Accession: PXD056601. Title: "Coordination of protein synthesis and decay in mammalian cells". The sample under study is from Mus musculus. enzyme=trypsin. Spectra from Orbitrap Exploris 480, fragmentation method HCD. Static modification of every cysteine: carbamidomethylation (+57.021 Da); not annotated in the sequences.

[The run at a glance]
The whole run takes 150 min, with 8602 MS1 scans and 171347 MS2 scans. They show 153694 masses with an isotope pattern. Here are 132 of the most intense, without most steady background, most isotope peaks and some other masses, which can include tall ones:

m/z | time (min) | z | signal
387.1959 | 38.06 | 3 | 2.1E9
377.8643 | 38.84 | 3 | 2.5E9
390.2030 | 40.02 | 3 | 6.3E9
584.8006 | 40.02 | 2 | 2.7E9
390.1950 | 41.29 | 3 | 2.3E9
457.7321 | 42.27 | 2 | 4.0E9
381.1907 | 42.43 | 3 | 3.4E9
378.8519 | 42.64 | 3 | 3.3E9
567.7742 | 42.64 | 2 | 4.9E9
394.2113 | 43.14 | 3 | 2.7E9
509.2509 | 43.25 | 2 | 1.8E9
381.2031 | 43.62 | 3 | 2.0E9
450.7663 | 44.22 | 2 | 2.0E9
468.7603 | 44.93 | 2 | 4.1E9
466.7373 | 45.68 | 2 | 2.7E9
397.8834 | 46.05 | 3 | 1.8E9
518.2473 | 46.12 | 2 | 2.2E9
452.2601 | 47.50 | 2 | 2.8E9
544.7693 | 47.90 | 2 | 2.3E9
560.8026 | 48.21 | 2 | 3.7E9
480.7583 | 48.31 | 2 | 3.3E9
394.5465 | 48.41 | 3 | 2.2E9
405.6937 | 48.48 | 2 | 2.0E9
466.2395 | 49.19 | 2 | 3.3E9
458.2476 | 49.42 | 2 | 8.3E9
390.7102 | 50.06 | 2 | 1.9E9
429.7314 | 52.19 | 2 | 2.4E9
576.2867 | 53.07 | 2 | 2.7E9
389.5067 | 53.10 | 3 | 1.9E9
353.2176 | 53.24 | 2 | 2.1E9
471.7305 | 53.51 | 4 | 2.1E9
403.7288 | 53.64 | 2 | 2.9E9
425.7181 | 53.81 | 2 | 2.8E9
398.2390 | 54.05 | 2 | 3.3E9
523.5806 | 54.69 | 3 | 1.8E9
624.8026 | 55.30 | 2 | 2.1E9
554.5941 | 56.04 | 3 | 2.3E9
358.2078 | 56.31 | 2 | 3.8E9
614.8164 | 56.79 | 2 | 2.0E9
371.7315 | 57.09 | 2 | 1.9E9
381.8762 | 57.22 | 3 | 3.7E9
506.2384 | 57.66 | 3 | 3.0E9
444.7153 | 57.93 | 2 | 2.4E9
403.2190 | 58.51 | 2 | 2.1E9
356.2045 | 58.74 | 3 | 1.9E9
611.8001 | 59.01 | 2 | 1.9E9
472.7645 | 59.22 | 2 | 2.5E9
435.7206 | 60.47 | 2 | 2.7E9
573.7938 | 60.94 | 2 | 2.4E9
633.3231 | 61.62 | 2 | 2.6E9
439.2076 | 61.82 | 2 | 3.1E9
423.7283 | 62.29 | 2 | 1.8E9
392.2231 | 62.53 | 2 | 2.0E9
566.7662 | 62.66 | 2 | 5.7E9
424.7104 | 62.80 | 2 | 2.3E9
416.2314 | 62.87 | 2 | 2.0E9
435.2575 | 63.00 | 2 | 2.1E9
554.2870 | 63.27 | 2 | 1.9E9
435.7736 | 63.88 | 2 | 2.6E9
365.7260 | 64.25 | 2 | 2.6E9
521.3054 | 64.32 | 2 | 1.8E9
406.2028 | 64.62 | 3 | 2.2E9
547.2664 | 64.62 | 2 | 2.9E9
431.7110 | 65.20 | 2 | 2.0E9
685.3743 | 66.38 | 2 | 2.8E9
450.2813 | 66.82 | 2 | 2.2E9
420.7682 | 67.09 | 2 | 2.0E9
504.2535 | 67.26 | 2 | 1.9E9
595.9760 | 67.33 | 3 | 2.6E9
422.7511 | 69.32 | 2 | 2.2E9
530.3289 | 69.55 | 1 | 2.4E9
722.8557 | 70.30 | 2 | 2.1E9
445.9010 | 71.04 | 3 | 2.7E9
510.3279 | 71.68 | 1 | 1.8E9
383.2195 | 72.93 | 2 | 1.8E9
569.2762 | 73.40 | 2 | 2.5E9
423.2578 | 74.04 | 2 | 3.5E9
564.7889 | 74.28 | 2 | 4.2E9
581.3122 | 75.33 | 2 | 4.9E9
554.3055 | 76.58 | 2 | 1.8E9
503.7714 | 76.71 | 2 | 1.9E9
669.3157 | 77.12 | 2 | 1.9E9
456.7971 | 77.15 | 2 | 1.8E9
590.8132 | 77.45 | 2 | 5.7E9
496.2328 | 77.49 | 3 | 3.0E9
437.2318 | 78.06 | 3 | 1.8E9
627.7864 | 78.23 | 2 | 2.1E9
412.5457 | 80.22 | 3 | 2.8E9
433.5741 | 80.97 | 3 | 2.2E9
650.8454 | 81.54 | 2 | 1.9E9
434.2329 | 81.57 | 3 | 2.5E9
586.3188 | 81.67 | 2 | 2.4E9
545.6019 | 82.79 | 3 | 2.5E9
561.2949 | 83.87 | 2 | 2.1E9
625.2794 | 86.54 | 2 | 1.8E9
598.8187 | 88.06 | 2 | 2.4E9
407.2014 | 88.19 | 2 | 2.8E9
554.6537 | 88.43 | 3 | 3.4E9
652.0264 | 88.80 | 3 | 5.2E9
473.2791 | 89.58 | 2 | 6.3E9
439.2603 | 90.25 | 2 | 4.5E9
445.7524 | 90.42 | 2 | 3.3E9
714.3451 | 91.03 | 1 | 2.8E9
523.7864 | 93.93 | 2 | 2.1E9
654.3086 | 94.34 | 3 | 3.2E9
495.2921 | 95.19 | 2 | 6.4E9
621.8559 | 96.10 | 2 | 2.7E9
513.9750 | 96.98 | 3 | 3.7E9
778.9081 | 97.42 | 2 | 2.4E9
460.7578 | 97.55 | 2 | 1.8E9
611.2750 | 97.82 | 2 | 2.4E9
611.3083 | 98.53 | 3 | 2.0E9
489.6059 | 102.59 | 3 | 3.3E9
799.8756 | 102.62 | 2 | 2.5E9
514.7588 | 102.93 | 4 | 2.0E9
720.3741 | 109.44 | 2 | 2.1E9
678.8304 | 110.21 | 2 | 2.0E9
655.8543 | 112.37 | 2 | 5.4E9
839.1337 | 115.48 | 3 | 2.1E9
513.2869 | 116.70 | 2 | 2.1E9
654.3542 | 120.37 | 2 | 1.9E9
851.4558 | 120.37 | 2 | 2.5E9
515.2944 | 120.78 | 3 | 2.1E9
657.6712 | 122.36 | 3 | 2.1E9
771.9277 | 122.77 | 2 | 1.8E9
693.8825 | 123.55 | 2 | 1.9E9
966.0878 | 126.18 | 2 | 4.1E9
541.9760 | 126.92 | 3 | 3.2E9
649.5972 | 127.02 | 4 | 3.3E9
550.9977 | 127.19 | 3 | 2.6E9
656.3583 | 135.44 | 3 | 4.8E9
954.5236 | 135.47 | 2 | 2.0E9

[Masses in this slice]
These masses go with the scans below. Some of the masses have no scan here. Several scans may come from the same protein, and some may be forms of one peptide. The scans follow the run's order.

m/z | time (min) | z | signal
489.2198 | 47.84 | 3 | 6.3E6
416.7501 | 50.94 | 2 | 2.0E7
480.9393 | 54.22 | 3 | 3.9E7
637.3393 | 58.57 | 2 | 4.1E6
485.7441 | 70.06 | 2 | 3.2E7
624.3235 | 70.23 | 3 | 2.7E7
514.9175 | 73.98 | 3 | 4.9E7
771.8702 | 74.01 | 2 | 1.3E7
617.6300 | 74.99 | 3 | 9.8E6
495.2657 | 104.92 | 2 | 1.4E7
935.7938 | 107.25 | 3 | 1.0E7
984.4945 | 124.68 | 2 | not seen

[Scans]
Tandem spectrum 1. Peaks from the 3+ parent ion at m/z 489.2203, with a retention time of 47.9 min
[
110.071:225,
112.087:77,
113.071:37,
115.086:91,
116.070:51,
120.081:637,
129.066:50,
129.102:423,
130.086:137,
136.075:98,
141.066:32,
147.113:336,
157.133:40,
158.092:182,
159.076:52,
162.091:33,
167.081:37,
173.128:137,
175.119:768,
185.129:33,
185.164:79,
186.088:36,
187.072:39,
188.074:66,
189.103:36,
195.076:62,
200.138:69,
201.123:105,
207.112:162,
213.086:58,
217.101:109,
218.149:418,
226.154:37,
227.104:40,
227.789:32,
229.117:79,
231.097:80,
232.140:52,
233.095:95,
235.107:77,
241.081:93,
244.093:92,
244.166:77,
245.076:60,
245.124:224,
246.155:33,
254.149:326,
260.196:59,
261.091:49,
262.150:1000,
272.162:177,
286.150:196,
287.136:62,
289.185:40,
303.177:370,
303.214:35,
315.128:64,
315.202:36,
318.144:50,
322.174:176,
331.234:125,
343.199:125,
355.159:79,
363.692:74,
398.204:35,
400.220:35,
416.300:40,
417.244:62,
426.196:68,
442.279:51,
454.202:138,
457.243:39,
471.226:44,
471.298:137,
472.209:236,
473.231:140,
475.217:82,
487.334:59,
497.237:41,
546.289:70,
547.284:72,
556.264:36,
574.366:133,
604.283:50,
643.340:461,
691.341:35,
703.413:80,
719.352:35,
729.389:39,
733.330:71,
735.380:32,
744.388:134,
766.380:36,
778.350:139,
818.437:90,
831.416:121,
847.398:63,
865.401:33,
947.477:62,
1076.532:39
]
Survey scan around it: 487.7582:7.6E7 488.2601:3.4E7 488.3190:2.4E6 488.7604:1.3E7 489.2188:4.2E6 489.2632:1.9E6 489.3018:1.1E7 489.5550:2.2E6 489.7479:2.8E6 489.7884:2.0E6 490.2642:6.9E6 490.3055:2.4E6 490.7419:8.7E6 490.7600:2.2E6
Hits: {"MEEEEDESALKR": "99%"}
Identified fragments: 112.087 [imm(R-NH3)], 158.092 [y1-NH3], 175.119 [y1], 200.138 [y3-NH3++], 233.095 [a2], 261.091 [b2], 303.214 [y2], 343.199 [y6-H2O++], 416.300 [y3], 487.334 [y4], 574.366 [y5], 703.413 [y6], 733.330 [parent++], 818.437 [y7], 947.477 [y8], 1076.532 [y9]
Probably mixed in: FSTPEQAAK/2 at m/z 489.75, with 147.113 [y1], 218.149 [y2], 235.107 [b2], 289.185 [y3], 417.244 [y4], 546.289 [y5], 643.340 [y6], 744.388 [y7], 831.416 [y8]

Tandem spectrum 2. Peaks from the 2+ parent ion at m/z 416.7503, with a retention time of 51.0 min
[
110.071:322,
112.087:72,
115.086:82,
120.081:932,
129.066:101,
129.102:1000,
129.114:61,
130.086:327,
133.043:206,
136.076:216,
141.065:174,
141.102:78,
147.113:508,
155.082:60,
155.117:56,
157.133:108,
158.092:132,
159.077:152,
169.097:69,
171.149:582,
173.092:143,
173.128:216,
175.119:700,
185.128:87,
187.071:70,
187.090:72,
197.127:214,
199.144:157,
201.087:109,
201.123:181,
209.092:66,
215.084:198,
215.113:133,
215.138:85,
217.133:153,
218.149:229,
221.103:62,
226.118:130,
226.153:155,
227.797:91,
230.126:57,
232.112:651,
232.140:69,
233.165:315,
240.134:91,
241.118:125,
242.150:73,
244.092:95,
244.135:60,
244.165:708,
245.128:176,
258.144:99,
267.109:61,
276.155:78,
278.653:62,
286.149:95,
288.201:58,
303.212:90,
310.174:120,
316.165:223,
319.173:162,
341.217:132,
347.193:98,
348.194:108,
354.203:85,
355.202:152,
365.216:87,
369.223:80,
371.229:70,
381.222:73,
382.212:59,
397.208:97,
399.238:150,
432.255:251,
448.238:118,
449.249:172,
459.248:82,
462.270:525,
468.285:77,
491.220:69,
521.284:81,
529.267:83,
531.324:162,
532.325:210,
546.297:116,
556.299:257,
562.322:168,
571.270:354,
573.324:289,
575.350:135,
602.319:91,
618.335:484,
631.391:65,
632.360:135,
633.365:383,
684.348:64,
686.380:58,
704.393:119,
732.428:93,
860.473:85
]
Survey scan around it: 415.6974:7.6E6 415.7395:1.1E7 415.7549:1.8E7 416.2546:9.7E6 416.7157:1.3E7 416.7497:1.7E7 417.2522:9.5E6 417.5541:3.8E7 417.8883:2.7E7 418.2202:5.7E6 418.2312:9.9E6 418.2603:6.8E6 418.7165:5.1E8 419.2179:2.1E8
Hits: {"KEIPFAK": "99%"}
Identified fragments: 120.081 [imm(F)], 129.102 [y1-H2O], 130.086 [y1-NH3], 147.113 [y1], 201.123 [y2-NH3], 218.149 [y2], 240.134 [b2-H2O], 241.118 [b2-NH3], 258.144 [b2], 316.165 [internal PFA], 348.194 [y3-NH3], 354.203 [b3-NH3], 365.216 [y3], 371.229 [b3], 462.270 [y4], 468.285 [b4], 575.350 [y5], 686.380 [b6], 704.393 [y6]

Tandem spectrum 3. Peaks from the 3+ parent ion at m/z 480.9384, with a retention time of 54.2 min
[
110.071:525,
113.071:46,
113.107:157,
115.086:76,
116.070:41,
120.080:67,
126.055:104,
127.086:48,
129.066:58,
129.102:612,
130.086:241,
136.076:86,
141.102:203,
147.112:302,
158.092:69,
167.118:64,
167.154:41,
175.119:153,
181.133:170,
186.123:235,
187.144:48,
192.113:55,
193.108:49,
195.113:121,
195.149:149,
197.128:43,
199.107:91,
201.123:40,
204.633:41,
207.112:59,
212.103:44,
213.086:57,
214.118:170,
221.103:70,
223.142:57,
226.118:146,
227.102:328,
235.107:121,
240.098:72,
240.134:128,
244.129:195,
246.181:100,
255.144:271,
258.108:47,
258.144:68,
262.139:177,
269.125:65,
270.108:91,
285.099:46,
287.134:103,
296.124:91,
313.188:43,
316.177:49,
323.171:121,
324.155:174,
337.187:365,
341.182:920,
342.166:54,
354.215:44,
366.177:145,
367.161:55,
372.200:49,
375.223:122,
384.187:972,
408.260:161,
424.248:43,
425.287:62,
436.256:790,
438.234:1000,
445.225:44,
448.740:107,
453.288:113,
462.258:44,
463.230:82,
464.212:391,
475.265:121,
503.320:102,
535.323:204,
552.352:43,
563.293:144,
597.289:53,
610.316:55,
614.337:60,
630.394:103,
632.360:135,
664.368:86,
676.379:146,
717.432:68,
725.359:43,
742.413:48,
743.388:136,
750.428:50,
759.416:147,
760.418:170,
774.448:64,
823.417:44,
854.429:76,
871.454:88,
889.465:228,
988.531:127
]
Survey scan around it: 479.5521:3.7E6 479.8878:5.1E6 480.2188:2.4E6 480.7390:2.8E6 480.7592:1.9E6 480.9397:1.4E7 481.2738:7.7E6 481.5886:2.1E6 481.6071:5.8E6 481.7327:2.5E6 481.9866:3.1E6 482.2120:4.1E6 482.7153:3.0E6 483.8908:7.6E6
Hits: unassigned

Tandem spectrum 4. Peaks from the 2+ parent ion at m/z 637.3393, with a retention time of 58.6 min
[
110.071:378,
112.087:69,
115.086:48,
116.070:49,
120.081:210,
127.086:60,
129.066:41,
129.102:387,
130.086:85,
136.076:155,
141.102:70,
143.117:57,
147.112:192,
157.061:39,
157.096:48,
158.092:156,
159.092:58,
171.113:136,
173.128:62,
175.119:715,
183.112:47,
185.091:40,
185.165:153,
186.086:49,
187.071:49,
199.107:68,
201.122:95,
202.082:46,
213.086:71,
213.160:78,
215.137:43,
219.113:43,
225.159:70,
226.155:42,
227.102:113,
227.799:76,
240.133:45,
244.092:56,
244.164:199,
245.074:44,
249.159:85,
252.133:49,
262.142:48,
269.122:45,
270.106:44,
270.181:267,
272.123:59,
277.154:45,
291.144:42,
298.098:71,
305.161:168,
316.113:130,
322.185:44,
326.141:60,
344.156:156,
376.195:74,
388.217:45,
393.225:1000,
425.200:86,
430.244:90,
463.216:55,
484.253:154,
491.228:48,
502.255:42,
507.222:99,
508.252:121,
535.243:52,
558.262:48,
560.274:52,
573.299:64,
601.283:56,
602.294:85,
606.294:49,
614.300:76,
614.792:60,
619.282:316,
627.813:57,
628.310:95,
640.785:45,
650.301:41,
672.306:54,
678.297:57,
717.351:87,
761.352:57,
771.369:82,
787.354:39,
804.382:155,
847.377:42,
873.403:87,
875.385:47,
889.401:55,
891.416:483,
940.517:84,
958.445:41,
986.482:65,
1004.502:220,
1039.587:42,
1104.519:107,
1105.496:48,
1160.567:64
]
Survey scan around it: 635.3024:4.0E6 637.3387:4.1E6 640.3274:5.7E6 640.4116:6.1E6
Hits: {"LGVLSSSQNGSPK": "99%"}
Identified fragments: 129.102 [y1-H2O], 130.086 [y1-NH3], 143.117 [a2], 147.112 [y1], 171.113 [b2], 226.155 [y2-H2O], 244.164 [y2], 270.181 [b3], 388.217 [y4], 484.253 [y5-H2O], 502.255 [y5], 717.351 [y7], 787.354 [y8-NH3], 804.382 [y8], 873.403 [y9-H2O], 891.416 [y9], 986.482 [y10-H2O], 1004.502 [y10]

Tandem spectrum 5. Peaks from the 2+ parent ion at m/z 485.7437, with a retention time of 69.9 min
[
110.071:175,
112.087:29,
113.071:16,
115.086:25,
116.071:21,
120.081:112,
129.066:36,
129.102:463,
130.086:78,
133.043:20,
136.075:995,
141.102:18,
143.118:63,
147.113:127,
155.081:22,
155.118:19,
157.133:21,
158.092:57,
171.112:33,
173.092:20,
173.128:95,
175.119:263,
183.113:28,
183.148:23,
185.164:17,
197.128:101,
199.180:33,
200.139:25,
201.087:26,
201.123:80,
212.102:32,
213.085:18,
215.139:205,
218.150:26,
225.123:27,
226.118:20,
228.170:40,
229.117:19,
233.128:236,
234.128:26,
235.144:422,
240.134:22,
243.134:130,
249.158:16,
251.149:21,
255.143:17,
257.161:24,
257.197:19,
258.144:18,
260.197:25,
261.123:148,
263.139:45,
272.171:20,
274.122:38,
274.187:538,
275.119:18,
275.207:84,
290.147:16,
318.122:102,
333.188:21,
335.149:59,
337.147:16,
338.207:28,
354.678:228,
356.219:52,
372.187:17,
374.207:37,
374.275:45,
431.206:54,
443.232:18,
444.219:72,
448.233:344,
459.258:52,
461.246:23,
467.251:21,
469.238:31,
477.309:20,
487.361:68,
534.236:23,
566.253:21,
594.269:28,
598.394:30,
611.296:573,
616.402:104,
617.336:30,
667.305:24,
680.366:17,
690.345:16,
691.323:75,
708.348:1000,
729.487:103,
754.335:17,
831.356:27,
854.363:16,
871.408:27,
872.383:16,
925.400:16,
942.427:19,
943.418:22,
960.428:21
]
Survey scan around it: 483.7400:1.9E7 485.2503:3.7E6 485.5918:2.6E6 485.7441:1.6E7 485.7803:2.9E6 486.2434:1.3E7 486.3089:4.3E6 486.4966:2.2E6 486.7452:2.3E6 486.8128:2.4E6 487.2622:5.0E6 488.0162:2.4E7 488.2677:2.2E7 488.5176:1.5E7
Hits: {"VYPYLCR": "99%"}
Identified fragments: 112.087 [imm(R-NH3)], 133.043 [imm(C(cam))], 136.075 [imm(Y)], 158.092 [y1-NH3], 175.119 [y1], 233.128 [internal YP-CO], 235.144 [a2], 261.123 [internal YP], 263.139 [b2], 274.122 [internal LC], 318.122 [y2-NH3], 335.149 [y2], 354.678 [y5++], 374.207 [internal PYL], 431.206 [y3-NH3], 448.233 [y3], 534.236 [internal PYLC], 594.269 [y4-NH3], 611.296 [y4], 691.323 [y5-NH3], 708.348 [y5], 871.408 [y6]

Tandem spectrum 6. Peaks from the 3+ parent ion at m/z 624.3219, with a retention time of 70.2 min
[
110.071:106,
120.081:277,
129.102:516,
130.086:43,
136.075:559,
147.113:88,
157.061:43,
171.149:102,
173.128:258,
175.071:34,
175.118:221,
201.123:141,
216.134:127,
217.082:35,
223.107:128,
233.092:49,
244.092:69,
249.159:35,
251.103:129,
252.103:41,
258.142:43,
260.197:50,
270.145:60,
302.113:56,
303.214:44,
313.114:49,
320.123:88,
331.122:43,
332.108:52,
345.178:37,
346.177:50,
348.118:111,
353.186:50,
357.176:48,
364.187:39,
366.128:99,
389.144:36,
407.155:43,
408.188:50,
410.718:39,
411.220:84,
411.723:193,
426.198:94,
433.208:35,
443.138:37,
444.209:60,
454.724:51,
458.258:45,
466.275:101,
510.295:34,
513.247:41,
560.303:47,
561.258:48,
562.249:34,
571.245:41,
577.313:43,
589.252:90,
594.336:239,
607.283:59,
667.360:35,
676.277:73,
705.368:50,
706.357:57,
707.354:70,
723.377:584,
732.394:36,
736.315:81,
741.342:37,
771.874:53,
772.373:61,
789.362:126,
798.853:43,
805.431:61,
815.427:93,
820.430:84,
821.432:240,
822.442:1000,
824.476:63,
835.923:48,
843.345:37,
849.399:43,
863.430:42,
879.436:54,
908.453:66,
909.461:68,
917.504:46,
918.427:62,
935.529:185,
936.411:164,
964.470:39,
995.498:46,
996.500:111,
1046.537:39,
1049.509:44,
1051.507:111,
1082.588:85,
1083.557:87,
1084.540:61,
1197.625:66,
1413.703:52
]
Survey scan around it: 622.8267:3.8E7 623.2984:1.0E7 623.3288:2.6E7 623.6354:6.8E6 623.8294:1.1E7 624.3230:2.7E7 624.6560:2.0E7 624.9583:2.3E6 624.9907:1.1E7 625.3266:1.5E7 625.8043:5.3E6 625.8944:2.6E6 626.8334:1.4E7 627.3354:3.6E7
Hits: {"ISKESEDFIVEQYKR": "99%"}
Identified fragments: 120.081 [imm(F)], 136.075 [imm(Y)], 173.128 [a2], 175.118 [y1], 201.123 [b2], 216.134 [internal SK], 217.082 [internal ES], 258.142 [internal KE], 303.214 [y2], 332.108 [internal SED], 345.178 [internal SKE], 353.186 [y5-H2O++], 357.176 [internal VEQ], 411.723 [y6++], 458.258 [b4], 466.275 [y3], 577.313 [y4-NH3], 594.336 [y4], 705.368 [y5-H2O], 706.357 [y5-NH3], 707.354 [y11++], 723.377 [y5], 771.874 [y12++], 772.373 [y12++ iso1], 789.362 [b7], 822.442 [y6], 835.923 [y13++], 879.436 [y14++], 918.427 [b8-H2O], 935.529 [y7], 1049.509 [b9], 1082.588 [y8], 1197.625 [y9], 1413.703 [y11]

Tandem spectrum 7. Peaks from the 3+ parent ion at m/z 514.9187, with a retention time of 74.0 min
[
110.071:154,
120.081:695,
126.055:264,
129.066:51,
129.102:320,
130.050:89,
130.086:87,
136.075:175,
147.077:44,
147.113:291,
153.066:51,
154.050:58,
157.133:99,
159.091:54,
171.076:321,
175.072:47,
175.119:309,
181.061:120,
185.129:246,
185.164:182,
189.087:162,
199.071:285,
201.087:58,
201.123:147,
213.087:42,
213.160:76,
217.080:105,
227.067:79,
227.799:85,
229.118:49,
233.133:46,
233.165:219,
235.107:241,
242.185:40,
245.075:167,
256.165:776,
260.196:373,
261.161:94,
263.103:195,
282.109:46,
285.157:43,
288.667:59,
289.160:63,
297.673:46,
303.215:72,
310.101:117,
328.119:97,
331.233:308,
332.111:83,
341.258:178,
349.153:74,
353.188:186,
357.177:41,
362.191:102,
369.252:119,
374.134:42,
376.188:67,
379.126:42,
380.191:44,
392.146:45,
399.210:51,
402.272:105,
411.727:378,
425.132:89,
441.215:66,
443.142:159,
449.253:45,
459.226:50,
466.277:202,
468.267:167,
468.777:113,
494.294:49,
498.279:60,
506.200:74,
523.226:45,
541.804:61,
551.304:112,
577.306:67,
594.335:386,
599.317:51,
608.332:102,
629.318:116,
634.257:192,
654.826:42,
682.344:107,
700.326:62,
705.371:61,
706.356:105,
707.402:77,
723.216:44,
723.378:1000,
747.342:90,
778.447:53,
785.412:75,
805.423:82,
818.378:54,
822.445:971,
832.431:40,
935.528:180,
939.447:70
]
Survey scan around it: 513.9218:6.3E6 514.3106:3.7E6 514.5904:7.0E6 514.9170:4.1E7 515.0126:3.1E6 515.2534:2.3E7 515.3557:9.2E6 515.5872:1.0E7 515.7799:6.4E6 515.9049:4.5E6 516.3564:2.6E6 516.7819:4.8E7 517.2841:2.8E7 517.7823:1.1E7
Against scan 6, the neutral mass is about 328.21 Da lighter. Shared peaks include scan 6's y1, y2, y3, y4, y5, y6, y6++ and y7.
Hits: {"ESEDFIVEQYKR": "99%"}
Identified fragments: 120.081 [imm(F)], 136.075 [imm(Y)], 175.119 [y1], 185.164 [internal IV-CO], 189.087 [a2], 199.071 [b2-H2O], 201.123 [internal VE-CO], 213.160 [internal IV], 217.080 [b2], 227.067 [internal ED-H2O], 229.118 [internal VE], 233.165 [internal FI-CO], 235.107 [internal DF-CO], 245.075 [internal ED], 261.161 [internal FI], 263.103 [internal DF], 289.160 [y4-NH3++], 297.673 [y4++], 303.215 [y2], 332.111 [internal SED], 353.188 [y5-H2O++], 357.177 [internal VEQ], 362.191 [y5++], 374.134 [internal EDF-H2O], 376.188 [internal DFI], 392.146 [internal EDF], 411.727 [y6++], 443.142 [b4-H2O], 449.253 [y3-NH3], 466.277 [y3], 468.267 [y7++], 541.804 [y8++], 577.306 [y4-NH3], 594.335 [y4], 599.317 [y9++], 654.826 [y10-H2O++], 705.371 [y5-H2O], 706.356 [y5-NH3], 723.378 [y5], 805.423 [y6-NH3], 822.445 [y6], 935.528 [y7]
Probably mixed in: LAQSNGWGVMVSHR/3 at m/z 514.59, with 185.129 [b2], 399.210 [y3], 498.279 [y4], 629.318 [y5], 785.412 [y7]

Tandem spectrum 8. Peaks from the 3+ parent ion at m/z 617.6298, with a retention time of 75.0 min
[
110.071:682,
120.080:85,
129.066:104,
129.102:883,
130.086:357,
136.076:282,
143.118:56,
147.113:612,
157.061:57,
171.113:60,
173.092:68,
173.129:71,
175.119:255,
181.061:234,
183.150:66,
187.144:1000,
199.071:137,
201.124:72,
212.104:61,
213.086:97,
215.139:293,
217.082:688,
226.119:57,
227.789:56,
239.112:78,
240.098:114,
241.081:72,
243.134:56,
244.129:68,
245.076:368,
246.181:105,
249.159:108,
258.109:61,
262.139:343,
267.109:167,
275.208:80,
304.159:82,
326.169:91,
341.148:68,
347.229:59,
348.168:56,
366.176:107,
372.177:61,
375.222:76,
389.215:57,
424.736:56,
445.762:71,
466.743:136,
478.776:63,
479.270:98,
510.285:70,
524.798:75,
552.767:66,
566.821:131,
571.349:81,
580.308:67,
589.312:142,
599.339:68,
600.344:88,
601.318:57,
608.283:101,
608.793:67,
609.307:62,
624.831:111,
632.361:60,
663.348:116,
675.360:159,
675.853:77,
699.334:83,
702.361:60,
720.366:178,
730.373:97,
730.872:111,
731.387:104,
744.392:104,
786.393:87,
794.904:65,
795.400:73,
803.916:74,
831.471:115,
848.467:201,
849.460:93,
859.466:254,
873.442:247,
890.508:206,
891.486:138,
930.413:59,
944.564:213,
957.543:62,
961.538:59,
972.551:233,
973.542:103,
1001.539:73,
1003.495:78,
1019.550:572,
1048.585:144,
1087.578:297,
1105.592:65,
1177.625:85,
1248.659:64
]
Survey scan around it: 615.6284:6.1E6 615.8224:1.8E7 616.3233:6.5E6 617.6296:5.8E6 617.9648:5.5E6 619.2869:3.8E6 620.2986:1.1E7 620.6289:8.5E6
Hits: {"DEEQTAESIKNQMTVK": "99%"}
Identified fragments: 129.102 [y1-H2O], 130.086 [y1-NH3], 147.113 [y1], 217.082 [a2], 245.076 [b2], 246.181 [y2], 347.229 [y3], 424.736 [y7++], 524.798 [y9++], 580.308 [y10-H2O++], 589.312 [y10++], 624.831 [y11++], 675.360 [y12++], 702.361 [y6-H2O], 720.366 [y6], 730.373 [y13-H2O++], 730.872 [y13-NH3++], 794.904 [y14-H2O++], 795.400 [y14-NH3++], 803.916 [y14++], 848.467 [y7], 961.538 [y8], 1048.585 [y9], 1177.625 [y10], 1248.659 [y11]

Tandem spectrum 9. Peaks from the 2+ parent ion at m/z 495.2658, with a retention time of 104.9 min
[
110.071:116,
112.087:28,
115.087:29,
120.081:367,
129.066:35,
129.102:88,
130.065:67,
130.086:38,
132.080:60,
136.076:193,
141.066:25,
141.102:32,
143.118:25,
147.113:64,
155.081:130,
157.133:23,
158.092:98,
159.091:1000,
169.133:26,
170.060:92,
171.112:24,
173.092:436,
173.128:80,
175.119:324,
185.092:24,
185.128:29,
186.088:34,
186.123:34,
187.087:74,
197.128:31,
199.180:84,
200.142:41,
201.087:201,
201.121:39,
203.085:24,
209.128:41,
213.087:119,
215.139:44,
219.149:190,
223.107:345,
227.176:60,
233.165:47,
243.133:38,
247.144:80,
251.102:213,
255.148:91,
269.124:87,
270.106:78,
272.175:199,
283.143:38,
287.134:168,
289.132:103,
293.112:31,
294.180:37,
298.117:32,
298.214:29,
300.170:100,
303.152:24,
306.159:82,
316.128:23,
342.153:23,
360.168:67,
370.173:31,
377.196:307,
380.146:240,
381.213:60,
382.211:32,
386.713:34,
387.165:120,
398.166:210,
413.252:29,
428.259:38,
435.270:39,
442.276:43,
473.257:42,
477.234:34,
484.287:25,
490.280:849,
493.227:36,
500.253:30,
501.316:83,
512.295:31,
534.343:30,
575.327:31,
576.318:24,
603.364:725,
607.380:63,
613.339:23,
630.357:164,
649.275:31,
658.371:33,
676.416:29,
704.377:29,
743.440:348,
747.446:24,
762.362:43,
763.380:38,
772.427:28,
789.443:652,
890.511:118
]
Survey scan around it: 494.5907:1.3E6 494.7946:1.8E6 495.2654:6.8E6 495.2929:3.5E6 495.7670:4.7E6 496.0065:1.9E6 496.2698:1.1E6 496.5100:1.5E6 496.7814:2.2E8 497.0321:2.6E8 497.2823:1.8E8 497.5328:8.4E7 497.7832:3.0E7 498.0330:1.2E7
Hits: {"AEWLLAMR": "99%"}
Identified fragments: 112.087 [imm(R-NH3)], 157.133 [internal LA-CO], 158.092 [y1-NH3], 159.091 [imm(W)], 173.092 [a2], 175.119 [y1], 185.128 [internal LA], 199.180 [internal LL-CO], 201.087 [b2], 203.085 [internal AM], 227.176 [internal LL], 272.175 [internal WL-CO], 289.132 [y2-NH3], 298.117 [internal EW-H2O], 298.214 [internal LLA], 300.170 [internal WL], 306.159 [y2], 316.128 [internal EW], 360.168 [y3-NH3], 377.196 [y3], 386.713 [y6-NH3++], 387.165 [b3], 413.252 [internal WLL], 473.257 [y4-NH3], 490.280 [y4], 500.253 [b4], 603.364 [y5], 613.339 [b5], 789.443 [y6]

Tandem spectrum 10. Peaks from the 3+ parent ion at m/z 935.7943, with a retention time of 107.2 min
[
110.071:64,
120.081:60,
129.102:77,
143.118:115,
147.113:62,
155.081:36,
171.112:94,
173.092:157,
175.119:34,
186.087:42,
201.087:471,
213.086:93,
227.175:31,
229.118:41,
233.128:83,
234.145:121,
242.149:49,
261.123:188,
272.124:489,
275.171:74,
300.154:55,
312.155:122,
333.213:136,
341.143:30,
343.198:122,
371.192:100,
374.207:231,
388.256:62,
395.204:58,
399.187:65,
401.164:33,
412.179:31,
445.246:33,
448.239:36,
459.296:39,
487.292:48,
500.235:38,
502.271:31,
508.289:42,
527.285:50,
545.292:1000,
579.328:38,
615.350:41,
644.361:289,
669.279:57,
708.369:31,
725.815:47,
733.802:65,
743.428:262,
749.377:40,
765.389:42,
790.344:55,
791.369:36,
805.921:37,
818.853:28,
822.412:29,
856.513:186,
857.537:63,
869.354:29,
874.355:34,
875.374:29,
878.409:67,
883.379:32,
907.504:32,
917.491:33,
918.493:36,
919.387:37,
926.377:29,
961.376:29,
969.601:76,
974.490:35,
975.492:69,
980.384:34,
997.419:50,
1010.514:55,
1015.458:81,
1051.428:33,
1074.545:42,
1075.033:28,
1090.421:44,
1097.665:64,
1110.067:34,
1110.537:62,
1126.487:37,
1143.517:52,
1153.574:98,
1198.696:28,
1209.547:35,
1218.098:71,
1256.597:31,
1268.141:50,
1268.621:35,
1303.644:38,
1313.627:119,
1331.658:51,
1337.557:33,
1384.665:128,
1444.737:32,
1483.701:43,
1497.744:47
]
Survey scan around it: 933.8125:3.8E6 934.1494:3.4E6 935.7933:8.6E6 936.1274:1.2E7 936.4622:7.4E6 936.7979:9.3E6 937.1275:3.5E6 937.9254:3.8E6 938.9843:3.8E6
Hits: {"AEAVESAQAGDRCDFTGALIVVPDVSK": "99%"}
Identified fragments: 120.081 [imm(F)], 129.102 [y1-H2O], 143.118 [internal AV-CO], 147.113 [y1], 171.112 [internal AV], 173.092 [a2], 201.087 [b2], 213.086 [internal PD], 227.175 [internal LI], 229.118 [internal VE], 234.145 [y2], 242.149 [internal GAL], 272.124 [b3], 300.154 [internal EAV], 312.155 [internal VPD], 333.213 [y3], 343.198 [a4], 371.192 [b4], 399.187 [internal PDVS], 448.239 [y4], 500.235 [b5], 527.285 [y5-H2O], 545.292 [y5], 644.361 [y6], 743.428 [y7], 856.513 [y8], 883.379 [b17++], 969.601 [y9], 1010.514 [y19++], 1074.545 [y20++], 1097.665 [y11], 1110.067 [y21++], 1153.574 [y22++], 1198.696 [y12], 1218.098 [y23++]

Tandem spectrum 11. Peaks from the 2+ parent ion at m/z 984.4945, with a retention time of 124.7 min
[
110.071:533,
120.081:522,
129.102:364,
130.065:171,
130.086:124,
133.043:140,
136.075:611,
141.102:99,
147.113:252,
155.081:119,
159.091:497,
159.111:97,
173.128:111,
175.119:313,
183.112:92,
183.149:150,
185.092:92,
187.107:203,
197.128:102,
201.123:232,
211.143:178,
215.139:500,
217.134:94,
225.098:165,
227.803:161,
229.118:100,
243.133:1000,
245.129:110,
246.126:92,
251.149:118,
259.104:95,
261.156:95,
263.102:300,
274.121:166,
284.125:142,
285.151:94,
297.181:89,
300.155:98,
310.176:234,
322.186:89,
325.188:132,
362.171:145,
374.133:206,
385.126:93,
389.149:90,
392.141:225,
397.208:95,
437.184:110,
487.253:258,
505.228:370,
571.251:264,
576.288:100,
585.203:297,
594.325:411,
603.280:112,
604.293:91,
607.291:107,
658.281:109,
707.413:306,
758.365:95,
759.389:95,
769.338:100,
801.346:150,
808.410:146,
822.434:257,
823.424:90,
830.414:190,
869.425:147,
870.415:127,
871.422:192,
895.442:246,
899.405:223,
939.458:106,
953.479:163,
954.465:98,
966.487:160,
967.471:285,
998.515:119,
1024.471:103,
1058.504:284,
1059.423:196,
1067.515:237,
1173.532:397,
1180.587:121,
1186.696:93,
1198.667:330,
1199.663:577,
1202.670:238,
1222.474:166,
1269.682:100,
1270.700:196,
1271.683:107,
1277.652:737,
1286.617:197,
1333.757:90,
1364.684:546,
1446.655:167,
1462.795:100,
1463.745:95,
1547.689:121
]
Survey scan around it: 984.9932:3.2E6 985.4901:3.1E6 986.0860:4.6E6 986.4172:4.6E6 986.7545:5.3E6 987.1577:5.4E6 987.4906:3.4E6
Hits: {"LEFDVSPLNMDIGQVYK": "99%"}
Identified fragments: 120.081 [imm(F)], 129.102 [y1-H2O], 130.086 [y1-NH3], 136.075 [imm(Y)], 147.113 [y1], 215.139 [a2], 243.133 [b2], 310.176 [y2], 325.188 [internal PLN], 362.171 [internal FDV], 374.133 [internal EFD-H2O], 392.141 [internal EFD], 505.228 [b4], 571.251 [internal PLNMD], 594.325 [y5], 604.293 [b5], 707.413 [y6], 822.434 [y7], 953.479 [y8], 1067.515 [y9], 1277.652 [y11], 1364.684 [y12], 1463.745 [y13]

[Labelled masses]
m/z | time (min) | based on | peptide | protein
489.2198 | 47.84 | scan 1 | MEEEEDESALKR | Mcm6
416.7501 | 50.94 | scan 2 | KEIPFAK | Mcm6
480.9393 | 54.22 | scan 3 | no label | -
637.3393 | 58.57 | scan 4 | LGVLSSSQNGSPK | Phc3
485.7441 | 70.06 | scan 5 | VYPYLCR | Mcm6
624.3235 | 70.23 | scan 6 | ISKESEDFIVEQYKR | Mcm6
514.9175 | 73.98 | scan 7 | ESEDFIVEQYKR | Mcm6
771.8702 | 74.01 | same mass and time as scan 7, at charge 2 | ESEDFIVEQYKR | Mcm6
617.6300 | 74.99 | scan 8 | DEEQTAESIKNQMTVK | Mcm6
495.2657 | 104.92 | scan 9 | AEWLLAMR | Aasdhppt
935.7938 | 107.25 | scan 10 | AEAVESAQAGDRCDFTGALIVVPDVSK | Mcm6
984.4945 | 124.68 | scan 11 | LEFDVSPLNMDIGQVYK | Aasdhppt

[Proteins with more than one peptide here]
- Scans 1, 2, 5, 6, 7, 8 and 10: 7 peptides of DNA replication licensing factor MCM6 (Mcm6, P97311). These scans cover residues 86-92, 102-108, 230-256, 317-332, 586-600 and 734-745 of its 821 residues.
- Scans 9 and 11: 2 peptides of L-aminoadipate-semialdehyde dehydrogenase-phosphopantetheinyl transferase (Aasdhppt, Q9CQF6). These scans cover residues 31-38 and 198-214 of its 309 residues.